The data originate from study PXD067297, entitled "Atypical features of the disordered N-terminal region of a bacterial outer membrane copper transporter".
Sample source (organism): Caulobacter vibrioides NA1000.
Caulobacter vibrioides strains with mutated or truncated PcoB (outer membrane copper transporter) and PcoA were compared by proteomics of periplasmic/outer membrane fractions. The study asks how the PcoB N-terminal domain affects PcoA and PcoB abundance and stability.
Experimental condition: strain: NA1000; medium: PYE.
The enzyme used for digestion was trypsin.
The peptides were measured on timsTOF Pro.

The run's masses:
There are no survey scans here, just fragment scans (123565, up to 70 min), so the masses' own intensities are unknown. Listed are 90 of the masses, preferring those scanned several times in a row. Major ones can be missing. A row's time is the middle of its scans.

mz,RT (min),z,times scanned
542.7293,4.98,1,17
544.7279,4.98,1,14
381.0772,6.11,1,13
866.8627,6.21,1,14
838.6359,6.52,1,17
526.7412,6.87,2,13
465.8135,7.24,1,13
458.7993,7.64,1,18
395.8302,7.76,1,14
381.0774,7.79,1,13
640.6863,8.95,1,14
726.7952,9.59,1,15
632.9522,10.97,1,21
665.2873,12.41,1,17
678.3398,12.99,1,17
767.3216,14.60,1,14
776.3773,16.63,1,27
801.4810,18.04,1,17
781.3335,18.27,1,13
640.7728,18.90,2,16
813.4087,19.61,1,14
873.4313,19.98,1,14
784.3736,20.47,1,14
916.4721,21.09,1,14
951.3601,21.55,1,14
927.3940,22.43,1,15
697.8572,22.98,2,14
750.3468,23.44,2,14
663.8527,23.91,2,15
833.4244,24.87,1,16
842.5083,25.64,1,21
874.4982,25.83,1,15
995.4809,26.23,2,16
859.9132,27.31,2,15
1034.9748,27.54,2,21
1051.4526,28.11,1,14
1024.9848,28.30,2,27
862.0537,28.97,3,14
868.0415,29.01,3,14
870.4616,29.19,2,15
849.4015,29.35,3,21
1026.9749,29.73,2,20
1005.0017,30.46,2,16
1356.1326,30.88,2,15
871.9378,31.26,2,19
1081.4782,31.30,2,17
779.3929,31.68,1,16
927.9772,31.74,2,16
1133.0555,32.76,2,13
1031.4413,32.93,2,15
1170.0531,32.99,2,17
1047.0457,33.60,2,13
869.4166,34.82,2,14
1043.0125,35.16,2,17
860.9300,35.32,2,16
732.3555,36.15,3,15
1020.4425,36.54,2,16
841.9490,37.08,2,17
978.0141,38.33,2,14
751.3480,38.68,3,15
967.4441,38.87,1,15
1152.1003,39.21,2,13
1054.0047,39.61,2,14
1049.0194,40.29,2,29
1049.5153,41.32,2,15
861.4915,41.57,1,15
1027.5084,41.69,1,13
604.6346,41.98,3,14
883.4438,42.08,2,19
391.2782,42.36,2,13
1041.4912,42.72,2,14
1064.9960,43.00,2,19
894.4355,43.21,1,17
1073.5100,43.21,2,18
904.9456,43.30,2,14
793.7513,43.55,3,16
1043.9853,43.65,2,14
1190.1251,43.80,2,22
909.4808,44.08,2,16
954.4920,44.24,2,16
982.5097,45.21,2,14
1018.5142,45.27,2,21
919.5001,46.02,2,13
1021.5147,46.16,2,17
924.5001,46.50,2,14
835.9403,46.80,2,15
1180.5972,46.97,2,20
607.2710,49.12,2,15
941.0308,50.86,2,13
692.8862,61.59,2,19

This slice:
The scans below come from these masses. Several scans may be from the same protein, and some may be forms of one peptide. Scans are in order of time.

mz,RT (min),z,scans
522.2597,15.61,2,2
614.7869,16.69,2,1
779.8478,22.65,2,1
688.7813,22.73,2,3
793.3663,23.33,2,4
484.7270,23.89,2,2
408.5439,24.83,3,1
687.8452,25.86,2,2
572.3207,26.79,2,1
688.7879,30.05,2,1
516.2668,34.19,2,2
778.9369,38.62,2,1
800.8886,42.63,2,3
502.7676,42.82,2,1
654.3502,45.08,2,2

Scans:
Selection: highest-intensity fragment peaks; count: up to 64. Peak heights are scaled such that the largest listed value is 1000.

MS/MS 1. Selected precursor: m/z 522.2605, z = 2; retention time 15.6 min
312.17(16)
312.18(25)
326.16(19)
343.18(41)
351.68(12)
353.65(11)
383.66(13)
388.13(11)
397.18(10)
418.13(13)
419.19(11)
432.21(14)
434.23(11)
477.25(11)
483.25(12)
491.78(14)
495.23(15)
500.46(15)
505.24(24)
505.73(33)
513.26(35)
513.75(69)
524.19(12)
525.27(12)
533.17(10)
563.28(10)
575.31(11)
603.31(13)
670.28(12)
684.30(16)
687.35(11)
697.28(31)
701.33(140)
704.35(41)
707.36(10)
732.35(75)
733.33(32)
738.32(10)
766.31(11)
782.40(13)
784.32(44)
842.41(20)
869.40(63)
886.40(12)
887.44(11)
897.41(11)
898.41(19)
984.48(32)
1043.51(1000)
Leading candidate: WRPYEHR (probable)
Ion assignments: {"y2": 312.18, "b2-NH3": 326.16, "b2": 343.18, "parent-H2O 2+": 513.26, "parent-NH3 2+": 513.75, "a4": 575.31, "b4": 603.31, "y5-NH3": 684.30, "y5": 701.33, "a5": 704.35, "b5": 732.35, "b6": 869.40, "parent": 1043.51}

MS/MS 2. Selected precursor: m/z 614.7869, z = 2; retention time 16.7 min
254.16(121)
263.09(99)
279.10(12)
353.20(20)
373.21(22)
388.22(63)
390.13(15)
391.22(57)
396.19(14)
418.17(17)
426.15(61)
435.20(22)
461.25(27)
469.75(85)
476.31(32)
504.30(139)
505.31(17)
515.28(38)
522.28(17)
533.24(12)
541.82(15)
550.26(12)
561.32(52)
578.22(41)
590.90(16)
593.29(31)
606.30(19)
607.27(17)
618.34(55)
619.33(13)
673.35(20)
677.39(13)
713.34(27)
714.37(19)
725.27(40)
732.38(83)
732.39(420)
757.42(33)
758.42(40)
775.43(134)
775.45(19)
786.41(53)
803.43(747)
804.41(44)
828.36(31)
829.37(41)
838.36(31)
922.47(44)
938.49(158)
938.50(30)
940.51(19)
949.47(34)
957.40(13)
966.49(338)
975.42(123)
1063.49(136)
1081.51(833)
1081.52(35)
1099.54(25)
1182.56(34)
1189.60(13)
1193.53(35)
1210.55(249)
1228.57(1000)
Leading candidate: RPHIGGNAYDE (confident)
Ion assignments: {"b2": 254.16, "y2": 263.09, "int(YD)": 279.10, "b3-H2O": 373.21, "b3": 391.22, "y3": 426.15, "b4": 504.30, "b5": 561.32, "b6": 618.34, "y7": 725.27, "b7": 732.39, "a8": 775.43, "b8-NH3": 786.41, "b8": 803.43, "y8": 838.36, "a9": 938.49, "b9-NH3": 949.47, "y9-H2O": 957.40, "b9": 966.49, "y9": 975.42, "b10": 1081.51, "parent": 1228.57}

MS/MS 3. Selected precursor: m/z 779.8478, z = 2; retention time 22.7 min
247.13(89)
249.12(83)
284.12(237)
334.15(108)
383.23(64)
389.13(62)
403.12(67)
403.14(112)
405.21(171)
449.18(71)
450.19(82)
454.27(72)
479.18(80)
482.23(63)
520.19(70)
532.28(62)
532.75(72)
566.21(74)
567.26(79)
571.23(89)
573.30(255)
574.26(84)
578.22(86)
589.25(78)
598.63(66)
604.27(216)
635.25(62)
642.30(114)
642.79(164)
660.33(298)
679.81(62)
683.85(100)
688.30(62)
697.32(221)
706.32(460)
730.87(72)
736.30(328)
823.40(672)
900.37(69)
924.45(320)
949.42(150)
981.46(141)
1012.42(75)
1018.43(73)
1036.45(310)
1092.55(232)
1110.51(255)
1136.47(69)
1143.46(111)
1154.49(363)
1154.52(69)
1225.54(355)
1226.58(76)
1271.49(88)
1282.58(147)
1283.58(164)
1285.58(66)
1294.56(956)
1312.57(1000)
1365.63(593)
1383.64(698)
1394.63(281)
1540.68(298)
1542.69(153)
Leading candidate: FEKPASYTGEDSVE (confident)
Ion assignments: {"y2": 247.13, "int(GEDS)": 389.13, "int(TGED)": 403.14, "b3": 405.21, "y4": 449.18, "b9-H2O 2+": 482.23, "b5": 573.30, "y5": 578.22, "b11-H2O 2+": 604.27, "y6": 635.25, "b6": 660.33, "b13-H2O 2+": 697.32, "b13 2+": 706.32, "y7": 736.30, "b7": 823.40, "b8": 924.45, "b9": 981.46, "b10": 1110.51, "y11-H2O": 1136.47, "y11": 1154.49, "b11": 1225.54, "y12": 1282.58, "y12 iso1": 1283.58, "b12-H2O": 1294.56, "b12": 1312.57, "b13-NH3": 1394.63}

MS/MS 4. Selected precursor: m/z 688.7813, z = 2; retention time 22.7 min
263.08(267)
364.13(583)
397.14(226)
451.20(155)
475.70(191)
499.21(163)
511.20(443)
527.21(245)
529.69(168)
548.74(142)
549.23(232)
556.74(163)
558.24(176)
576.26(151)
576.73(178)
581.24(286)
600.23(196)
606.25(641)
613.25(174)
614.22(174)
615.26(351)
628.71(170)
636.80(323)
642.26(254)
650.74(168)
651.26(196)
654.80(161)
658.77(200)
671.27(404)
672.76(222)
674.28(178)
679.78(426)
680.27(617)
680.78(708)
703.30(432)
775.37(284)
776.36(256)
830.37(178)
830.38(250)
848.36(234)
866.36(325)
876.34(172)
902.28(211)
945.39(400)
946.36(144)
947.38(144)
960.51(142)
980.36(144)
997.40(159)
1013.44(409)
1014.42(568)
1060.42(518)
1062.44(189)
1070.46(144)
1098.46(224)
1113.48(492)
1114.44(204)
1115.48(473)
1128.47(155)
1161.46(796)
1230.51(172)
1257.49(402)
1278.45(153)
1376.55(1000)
Leading candidate: TNTDDRYFTDE (confident)
Ion assignments: {"y2": 263.08, "y3": 364.13, "y4": 511.20, "b9-H2O 2+": 548.74, "b9-NH3 2+": 549.23, "y9 2+": 581.24, "b10-H2O 2+": 606.25, "b10 2+": 615.26, "y5": 674.28, "parent-H2O 2+": 679.78, "parent-NH3 2+": 680.27, "b6": 703.30, "y6": 830.37, "b7-H2O": 848.36, "b7": 866.36, "y7": 945.39, "b8": 1013.44, "y8": 1060.42, "y9": 1161.46, "y10-H2O": 1257.49}

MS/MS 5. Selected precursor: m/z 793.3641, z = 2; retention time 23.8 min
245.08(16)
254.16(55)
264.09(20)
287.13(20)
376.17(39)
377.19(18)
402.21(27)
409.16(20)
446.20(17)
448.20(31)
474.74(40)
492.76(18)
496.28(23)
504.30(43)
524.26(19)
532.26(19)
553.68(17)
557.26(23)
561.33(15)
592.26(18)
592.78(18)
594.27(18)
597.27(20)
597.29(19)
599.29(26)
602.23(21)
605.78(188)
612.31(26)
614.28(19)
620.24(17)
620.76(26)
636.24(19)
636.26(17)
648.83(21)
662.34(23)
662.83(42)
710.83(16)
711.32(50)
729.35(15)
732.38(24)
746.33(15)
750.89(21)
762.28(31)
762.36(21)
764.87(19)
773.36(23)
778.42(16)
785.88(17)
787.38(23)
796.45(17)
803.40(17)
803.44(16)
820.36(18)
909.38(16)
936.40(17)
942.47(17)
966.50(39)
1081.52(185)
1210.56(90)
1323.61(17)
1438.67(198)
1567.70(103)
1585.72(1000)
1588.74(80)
Relative to scan 2, this peptide measures about 357.15 Da heavier. Recurring here: scan 2's b2, b4, b5, b7, b8, b9 and b10. Shifted by that mass: scan 2's y2 to 620.24 (y5 here).
Leading candidate: RPHIGGNAYDELDE (confident)
Ion assignments: {"y2-H2O": 245.08, "b2": 254.16, "y3": 376.17, "b8 2+": 402.21, "b9-H2O 2+": 474.74, "b4": 504.30, "b10-H2O 2+": 532.26, "b5": 561.33, "b11-NH3 2+": 597.27, "y5-H2O": 602.23, "b11 2+": 605.78, "y5": 620.24, "b12 2+": 662.34, "b13-H2O 2+": 710.83, "b13-NH3 2+": 711.32, "b7": 732.38, "b8": 803.44, "b9": 966.50, "b10": 1081.52, "b11": 1210.56, "b13": 1438.67, "parent": 1585.72}

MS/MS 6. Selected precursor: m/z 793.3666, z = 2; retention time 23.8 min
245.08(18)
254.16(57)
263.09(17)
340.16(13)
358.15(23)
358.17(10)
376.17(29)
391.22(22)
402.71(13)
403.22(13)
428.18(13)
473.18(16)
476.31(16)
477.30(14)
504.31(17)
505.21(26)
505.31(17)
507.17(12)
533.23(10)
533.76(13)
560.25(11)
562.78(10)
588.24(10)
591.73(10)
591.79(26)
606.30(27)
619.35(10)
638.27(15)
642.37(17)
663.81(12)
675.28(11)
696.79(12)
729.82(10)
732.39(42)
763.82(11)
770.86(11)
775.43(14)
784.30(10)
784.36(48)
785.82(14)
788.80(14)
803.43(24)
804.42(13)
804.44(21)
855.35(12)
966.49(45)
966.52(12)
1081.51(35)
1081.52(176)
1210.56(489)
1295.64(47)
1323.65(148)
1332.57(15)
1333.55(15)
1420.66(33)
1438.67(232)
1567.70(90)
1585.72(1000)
The same precursor as scan 5 and at about the same time. Recurring here: scan 5's b4, b7, b8, b9, b10, b11, b13 and y3.
Leading candidate: RPHIGGNAYDELDE (confident)
Ion assignments: {"y2-H2O": 245.08, "b2": 254.16, "y2": 263.09, "y3-H2O": 358.17, "y3": 376.17, "b3": 391.22, "int(DELD)": 473.18, "a4": 476.31, "b4": 504.31, "y4": 505.21, "b7": 732.39, "a8": 775.43, "parent-H2O 2+": 784.36, "b8": 803.43, "b9": 966.49, "b10": 1081.52, "b11": 1210.56, "a12": 1295.64, "b12": 1323.65, "y12": 1332.57, "b13-H2O": 1420.66, "b13": 1438.67, "parent": 1585.72}

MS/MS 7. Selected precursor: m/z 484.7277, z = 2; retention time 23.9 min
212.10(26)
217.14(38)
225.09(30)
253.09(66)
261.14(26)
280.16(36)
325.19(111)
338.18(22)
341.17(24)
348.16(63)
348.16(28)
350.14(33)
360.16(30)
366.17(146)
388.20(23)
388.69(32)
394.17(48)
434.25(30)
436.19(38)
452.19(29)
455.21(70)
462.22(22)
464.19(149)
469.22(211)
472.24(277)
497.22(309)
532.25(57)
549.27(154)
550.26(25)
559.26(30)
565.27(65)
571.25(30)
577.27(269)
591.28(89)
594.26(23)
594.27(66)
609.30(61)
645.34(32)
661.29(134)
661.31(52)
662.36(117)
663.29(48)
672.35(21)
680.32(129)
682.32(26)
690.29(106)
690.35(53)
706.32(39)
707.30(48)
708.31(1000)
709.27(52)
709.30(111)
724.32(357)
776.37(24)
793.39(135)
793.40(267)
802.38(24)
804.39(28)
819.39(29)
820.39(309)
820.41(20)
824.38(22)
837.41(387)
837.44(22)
Leading candidate: MLDHPNIE (confident)
Ion assignments: {"int(PN)": 212.10, "a2": 217.14, "int(DH)": 253.09, "y2": 261.14, "int(PNI)": 325.19, "int(DHP)": 350.14, "b3": 360.16, "int(LDH)": 366.17, "y4-NH3": 455.21, "int(DHPN)": 464.19, "a4": 469.22, "y4": 472.24, "b4": 497.22, "y5-H2O": 591.28, "b5": 594.27, "y5": 609.30, "a6": 680.32, "y6-H2O": 706.32, "y6-NH3": 707.30, "b6": 708.31, "y6": 724.32, "y7-H2O": 819.39, "y7-NH3": 820.39, "y7": 837.41}

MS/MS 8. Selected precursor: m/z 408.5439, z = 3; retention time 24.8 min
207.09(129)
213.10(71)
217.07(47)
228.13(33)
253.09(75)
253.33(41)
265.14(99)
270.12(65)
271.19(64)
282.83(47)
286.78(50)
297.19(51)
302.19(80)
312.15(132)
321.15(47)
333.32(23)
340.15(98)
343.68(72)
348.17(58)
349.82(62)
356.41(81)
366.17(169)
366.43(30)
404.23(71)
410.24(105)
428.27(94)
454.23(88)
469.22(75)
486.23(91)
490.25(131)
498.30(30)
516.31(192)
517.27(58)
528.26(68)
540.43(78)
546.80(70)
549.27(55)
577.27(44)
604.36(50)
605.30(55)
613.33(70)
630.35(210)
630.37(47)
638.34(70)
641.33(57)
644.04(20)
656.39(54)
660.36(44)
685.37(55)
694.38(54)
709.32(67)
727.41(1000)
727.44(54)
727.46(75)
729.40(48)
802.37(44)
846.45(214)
Leading candidate: MLDHPNIEVR (confident)
Ion assignments: {"int(PNIE)": 454.23, "y8 2+": 490.25, "y4-H2O": 498.30, "y4": 516.31, "y9 2+": 546.80, "y5-NH3": 613.33, "y5": 630.35, "y6": 727.41, "y7-H2O": 846.45}

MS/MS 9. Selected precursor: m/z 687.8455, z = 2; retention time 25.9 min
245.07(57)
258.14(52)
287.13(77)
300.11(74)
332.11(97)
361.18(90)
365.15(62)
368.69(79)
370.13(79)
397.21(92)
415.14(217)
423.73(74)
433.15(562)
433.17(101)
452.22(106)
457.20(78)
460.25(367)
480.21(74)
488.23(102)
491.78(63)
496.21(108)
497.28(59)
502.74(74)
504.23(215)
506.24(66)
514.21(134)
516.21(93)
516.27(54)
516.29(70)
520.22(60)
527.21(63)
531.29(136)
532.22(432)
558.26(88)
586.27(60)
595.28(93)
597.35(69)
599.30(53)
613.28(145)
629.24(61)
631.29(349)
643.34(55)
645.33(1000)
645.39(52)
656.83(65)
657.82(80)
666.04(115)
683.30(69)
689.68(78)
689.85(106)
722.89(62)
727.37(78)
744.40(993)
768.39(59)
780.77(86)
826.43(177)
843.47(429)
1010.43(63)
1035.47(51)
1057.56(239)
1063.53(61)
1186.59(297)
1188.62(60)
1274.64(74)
Leading candidate: TSEDVVVNAVGRE (confident)
Ion assignments: {"int(ED)": 245.07, "b3-H2O": 300.11, "int(SED)": 332.11, "y3": 361.18, "b4-H2O": 415.14, "b4": 433.15, "y4": 460.25, "a5": 504.23, "b5-H2O": 514.21, "y5": 531.29, "b5": 532.22, "b6-H2O": 613.28, "b6": 631.29, "y6": 645.33, "y7-NH3": 727.37, "y7": 744.40, "y8-NH3": 826.43, "y8": 843.47, "y10": 1057.56, "y11": 1186.59}

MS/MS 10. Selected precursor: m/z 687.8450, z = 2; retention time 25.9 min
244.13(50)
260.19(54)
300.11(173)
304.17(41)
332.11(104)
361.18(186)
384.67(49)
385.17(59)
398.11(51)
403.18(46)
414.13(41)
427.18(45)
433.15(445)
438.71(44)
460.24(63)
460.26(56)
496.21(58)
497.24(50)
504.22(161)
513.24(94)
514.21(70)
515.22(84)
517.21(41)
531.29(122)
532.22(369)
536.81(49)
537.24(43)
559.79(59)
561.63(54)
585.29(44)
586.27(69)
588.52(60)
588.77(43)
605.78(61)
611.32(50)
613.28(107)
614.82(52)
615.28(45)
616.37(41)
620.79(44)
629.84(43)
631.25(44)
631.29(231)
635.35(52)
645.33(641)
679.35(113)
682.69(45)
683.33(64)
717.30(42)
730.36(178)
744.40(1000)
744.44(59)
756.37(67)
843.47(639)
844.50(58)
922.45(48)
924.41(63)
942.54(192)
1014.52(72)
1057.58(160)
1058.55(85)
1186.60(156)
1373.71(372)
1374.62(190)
Same precursor as scan 9 and at about the same time. Shared peaks include that scan's b6, y3, y5, y6, y7, y8, y10 and y11.
Leading candidate: TSEDVVVNAVGRE (confident)
Ion assignments: {"b3-H2O": 300.11, "int(SED)": 332.11, "y3": 361.18, "b4": 433.15, "b5-H2O": 514.21, "y5": 531.29, "b5": 532.22, "y11-NH3 2+": 585.29, "b6-H2O": 613.28, "b6": 631.29, "y6": 645.33, "b7": 730.36, "y7": 744.40, "y8": 843.47, "y9": 942.54, "b10": 1014.52, "y10": 1057.58, "y11": 1186.60}

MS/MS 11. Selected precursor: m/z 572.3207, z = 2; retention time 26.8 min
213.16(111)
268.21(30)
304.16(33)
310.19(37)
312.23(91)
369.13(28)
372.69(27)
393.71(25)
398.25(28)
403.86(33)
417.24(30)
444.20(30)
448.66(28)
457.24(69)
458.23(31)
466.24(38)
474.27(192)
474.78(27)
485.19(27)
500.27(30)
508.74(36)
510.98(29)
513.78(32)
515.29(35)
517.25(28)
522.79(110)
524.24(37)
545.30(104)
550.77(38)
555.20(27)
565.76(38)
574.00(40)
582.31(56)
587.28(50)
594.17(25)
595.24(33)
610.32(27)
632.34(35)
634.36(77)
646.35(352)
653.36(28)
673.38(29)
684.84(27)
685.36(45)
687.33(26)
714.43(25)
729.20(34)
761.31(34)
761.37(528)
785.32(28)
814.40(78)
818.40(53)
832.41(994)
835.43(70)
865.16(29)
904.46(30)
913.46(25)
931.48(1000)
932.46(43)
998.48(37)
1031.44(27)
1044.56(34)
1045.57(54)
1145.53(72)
Leading candidate: VLVADTAGIRE (confident)
Ion assignments: {"b2": 213.16, "y2": 304.16, "b3": 312.23, "int(AGIR)": 398.25, "y3": 417.24, "y4-NH3": 457.24, "y9 2+": 466.24, "y4": 474.27, "y10-H2O 2+": 513.78, "y10 2+": 522.79, "y5": 545.30, "y6": 646.35, "y7": 761.37, "y8-H2O": 814.40, "y8": 832.41, "y9-H2O": 913.46, "y9": 931.48, "y10": 1044.56}

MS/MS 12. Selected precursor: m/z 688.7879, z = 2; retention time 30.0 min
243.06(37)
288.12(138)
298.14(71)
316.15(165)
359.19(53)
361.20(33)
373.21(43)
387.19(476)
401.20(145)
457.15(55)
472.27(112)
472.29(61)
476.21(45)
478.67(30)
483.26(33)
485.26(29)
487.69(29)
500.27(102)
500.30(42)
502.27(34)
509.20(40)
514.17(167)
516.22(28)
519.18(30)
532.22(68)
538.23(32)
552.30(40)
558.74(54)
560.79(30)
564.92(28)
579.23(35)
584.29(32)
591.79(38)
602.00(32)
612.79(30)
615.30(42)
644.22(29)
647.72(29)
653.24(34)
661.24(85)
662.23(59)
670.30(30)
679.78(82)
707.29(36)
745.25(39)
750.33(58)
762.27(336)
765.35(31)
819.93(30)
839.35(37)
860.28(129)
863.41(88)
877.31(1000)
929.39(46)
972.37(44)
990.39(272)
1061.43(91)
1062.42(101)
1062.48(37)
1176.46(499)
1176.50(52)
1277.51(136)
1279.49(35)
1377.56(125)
Leading candidate: no reliable match

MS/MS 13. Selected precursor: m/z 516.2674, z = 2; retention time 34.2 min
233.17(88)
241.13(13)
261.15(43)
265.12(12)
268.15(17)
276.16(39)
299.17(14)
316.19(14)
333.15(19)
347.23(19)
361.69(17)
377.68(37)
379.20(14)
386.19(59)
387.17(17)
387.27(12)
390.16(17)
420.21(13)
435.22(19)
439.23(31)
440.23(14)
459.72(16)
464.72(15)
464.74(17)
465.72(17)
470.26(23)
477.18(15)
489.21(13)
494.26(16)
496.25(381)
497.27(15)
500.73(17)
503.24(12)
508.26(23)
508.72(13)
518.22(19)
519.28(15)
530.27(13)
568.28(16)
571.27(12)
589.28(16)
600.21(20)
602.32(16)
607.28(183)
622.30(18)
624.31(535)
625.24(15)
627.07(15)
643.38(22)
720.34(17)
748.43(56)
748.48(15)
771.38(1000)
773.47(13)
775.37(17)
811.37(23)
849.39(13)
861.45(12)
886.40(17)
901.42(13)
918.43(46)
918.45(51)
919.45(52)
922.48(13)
Leading candidate: LFFQGYTR (confident)
Ion assignments: {"a2": 233.17, "int(YT)": 265.12, "y2": 276.16, "y6-NH3 2+": 377.68, "y6 2+": 386.19, "y3": 439.23, "y7 2+": 459.72, "y4": 496.25, "y5-NH3": 607.28, "y5": 624.31, "y6": 771.38, "y7-NH3": 901.42, "y7": 918.45, "y7 iso1": 919.45}

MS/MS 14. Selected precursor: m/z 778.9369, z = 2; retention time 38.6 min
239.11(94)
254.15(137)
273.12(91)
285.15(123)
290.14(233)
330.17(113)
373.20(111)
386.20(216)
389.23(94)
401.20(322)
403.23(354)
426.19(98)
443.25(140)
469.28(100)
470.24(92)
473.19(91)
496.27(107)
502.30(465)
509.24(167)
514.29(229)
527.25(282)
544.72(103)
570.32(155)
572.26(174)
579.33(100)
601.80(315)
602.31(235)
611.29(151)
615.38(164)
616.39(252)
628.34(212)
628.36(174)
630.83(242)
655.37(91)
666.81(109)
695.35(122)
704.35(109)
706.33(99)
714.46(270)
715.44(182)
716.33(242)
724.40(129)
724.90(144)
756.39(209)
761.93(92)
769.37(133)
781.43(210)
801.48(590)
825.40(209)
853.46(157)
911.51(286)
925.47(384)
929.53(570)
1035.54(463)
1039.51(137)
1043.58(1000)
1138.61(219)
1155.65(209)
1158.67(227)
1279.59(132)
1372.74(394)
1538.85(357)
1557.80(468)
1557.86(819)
Leading candidate: IASQ[+0.9840]LNQSVLVIDR (confident)
Ion assignments: {"b3-H2O": 254.15, "y2-NH3": 273.12, "y2": 290.14, "int(SQ[+0.9840]L)": 330.17, "y3-NH3": 386.20, "b4": 401.20, "y3": 403.23, "b5-H2O": 496.27, "y4": 502.30, "b5": 514.29, "y10-NH3 2+": 570.32, "b6-NH3": 611.29, "y5": 615.38, "b6": 628.34, "y6": 714.46, "b7": 756.39, "y7": 801.48, "b8-H2O": 825.40, "y8-H2O": 911.51, "b9-NH3": 925.47, "y8": 929.53, "y9": 1043.58, "y12": 1372.74}

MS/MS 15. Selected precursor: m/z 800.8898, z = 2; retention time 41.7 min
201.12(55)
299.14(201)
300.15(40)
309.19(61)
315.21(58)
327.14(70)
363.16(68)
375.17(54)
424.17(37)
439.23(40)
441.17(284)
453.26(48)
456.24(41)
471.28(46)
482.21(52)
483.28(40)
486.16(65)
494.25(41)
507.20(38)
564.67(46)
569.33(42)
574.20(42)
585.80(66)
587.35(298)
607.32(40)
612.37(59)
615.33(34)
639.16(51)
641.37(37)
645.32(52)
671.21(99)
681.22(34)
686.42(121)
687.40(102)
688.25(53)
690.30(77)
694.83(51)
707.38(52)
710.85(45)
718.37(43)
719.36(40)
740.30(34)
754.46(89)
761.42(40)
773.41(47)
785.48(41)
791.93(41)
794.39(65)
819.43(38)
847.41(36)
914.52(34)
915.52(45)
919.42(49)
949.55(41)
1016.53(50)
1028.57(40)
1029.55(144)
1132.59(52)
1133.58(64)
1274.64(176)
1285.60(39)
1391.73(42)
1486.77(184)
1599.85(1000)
Leading candidate: YYNMDQ[+0.9840]VVGQALAK (confident)
Ion assignments: {"y2-NH3": 201.12, "a2": 299.14, "b2": 327.14, "b3": 441.17, "y6": 587.35, "y7": 686.42, "y13-NH3 2+": 710.85, "y13 2+": 719.36, "y8": 785.48, "y9": 914.52, "y10": 1029.55, "y12": 1274.64}

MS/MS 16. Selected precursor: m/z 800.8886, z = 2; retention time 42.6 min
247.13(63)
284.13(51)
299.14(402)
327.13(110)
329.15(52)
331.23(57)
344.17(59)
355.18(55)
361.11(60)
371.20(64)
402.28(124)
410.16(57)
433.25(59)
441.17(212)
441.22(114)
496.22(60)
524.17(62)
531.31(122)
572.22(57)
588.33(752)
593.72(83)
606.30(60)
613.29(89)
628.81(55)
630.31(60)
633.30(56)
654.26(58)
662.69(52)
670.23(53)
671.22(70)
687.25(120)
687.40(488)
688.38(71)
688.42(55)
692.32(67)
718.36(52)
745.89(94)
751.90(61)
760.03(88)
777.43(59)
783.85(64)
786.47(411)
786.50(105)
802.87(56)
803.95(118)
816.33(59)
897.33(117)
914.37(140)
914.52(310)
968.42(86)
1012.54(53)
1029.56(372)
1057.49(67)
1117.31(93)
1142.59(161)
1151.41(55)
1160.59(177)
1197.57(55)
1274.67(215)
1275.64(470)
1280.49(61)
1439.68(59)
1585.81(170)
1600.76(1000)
Same precursor as scan 15. A modification may sit on another residue here, which would move the fragments between the two sites. The peaks in common include that scan's b2, b3, y9, y10 and y12.
Leading candidate: YYNMDQVVGQ[+0.9840]ALAK (confident)
Ion assignments: {"a2": 299.14, "b2": 327.13, "y3": 331.23, "y4": 402.28, "b3": 441.17, "y5": 531.31, "b4": 572.22, "y6": 588.33, "y12-H2O 2+": 628.81, "b5-NH3": 670.23, "b5": 687.25, "y7": 687.40, "y8": 786.47, "b7-NH3": 897.33, "b7": 914.37, "y9": 914.52, "y10-NH3": 1012.54, "y10": 1029.56, "y11-H2O": 1142.59, "y11": 1160.59, "y12": 1274.67, "parent": 1600.76}

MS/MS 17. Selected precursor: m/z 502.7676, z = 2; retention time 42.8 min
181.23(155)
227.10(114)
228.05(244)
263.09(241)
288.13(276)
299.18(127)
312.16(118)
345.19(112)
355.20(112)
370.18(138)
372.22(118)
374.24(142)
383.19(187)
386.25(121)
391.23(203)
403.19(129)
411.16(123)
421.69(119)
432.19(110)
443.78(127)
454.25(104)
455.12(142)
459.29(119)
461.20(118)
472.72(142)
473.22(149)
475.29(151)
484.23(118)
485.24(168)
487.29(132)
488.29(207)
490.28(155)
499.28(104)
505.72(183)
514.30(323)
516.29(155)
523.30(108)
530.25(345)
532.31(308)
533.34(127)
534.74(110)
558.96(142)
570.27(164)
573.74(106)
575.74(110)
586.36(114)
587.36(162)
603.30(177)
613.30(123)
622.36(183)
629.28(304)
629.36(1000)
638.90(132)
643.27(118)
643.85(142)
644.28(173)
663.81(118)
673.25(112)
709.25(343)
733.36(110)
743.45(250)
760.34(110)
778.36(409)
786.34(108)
Leading candidate: IIFTGPIDE (confident)
Ion assignments: {"y2": 263.09, "b3": 374.24, "int(GPID)": 383.19, "int(FTGP)": 403.19, "y4": 473.22, "b4": 475.29, "b5-H2O": 514.30, "y5": 530.25, "b5": 532.31, "b6": 629.36, "y7-H2O": 760.34, "y7": 778.36}

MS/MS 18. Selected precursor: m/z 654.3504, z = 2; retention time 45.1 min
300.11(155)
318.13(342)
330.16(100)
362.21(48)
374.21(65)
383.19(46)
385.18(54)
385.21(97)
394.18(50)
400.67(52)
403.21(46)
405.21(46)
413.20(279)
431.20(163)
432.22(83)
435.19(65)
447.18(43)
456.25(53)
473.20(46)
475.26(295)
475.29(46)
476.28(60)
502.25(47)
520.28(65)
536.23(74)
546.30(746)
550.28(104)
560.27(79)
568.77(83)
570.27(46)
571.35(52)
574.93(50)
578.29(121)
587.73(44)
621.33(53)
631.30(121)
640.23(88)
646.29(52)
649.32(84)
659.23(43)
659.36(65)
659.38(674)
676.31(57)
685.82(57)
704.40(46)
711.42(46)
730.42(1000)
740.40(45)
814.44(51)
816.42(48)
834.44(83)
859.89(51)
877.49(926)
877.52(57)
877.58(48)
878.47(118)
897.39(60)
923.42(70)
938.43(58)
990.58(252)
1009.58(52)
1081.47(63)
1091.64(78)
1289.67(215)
Leading candidate: TDTIFALATAAGR (confident)
Ion assignments: {"b3-H2O": 300.11, "b3": 318.13, "int(TIF)": 362.21, "y4": 374.21, "b4-H2O": 413.20, "y5": 475.26, "y6": 546.30, "a5": 550.28, "b5-H2O": 560.27, "b5": 578.29, "b6-H2O": 631.30, "b6": 649.32, "y7": 659.38, "y8": 730.42, "y9": 877.49, "y10": 990.58, "y11": 1091.64}

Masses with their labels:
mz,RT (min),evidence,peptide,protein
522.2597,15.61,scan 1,WRPYEHR,UDP-galactopyranose mutase (A0A0H3C4Q9)
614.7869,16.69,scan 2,RPHIGGNAYDE,UDP-galactopyranose mutase (A0A0H3C4Q9)
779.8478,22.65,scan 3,FEKPASYTGEDSVE,mnmE
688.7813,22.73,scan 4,TNTDDRYFTDE,UDP-galactopyranose mutase (A0A0H3C4Q9)
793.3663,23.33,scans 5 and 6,RPHIGGNAYDELDE,UDP-galactopyranose mutase (A0A0H3C4Q9)
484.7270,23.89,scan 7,MLDHPNIE,UDP-galactopyranose mutase (A0A0H3C4Q9)
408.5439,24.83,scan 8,MLDHPNIEVR,UDP-galactopyranose mutase (A0A0H3C4Q9)
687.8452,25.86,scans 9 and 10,TSEDVVVNAVGRE,UDP-galactopyranose mutase (A0A0H3C4Q9)
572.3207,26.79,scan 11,VLVADTAGIRE,mnmE
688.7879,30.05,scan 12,no label,-
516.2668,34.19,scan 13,LFFQGYTR,UDP-galactopyranose mutase (A0A0H3C4Q9)
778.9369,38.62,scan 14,IASQ[+0.9840]LNQSVLVIDR,UDP-galactopyranose mutase (A0A0H3C4Q9)
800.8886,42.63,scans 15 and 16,YYNMDQVVGQ[+0.9840]ALAK,UDP-galactopyranose mutase (A0A0H3C4Q9)
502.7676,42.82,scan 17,IIFTGPIDE,UDP-galactopyranose mutase (A0A0H3C4Q9)
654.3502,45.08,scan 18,TDTIFALATAAGR,mnmE

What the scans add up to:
- Scans 1, 2, 4, 5, 6, 7, 8, 9, 10, 13, 14, 15, 16 and 17: 11 peptides of UDP-galactopyranose mutase (CCNA_00465, A0A0H3C4Q9). These scans cover residues 25-52, 82-88, 137-149, 153-160, 182-192, 208-217, 234-242 and 350-363 of its 370 residues.
- Scans 3, 11 and 18: 3 peptides of tRNA modification GTPase MnmE (mnmE, B8GW34). These scans cover residues 2-14, 64-77 and 262-272 of its 446 residues.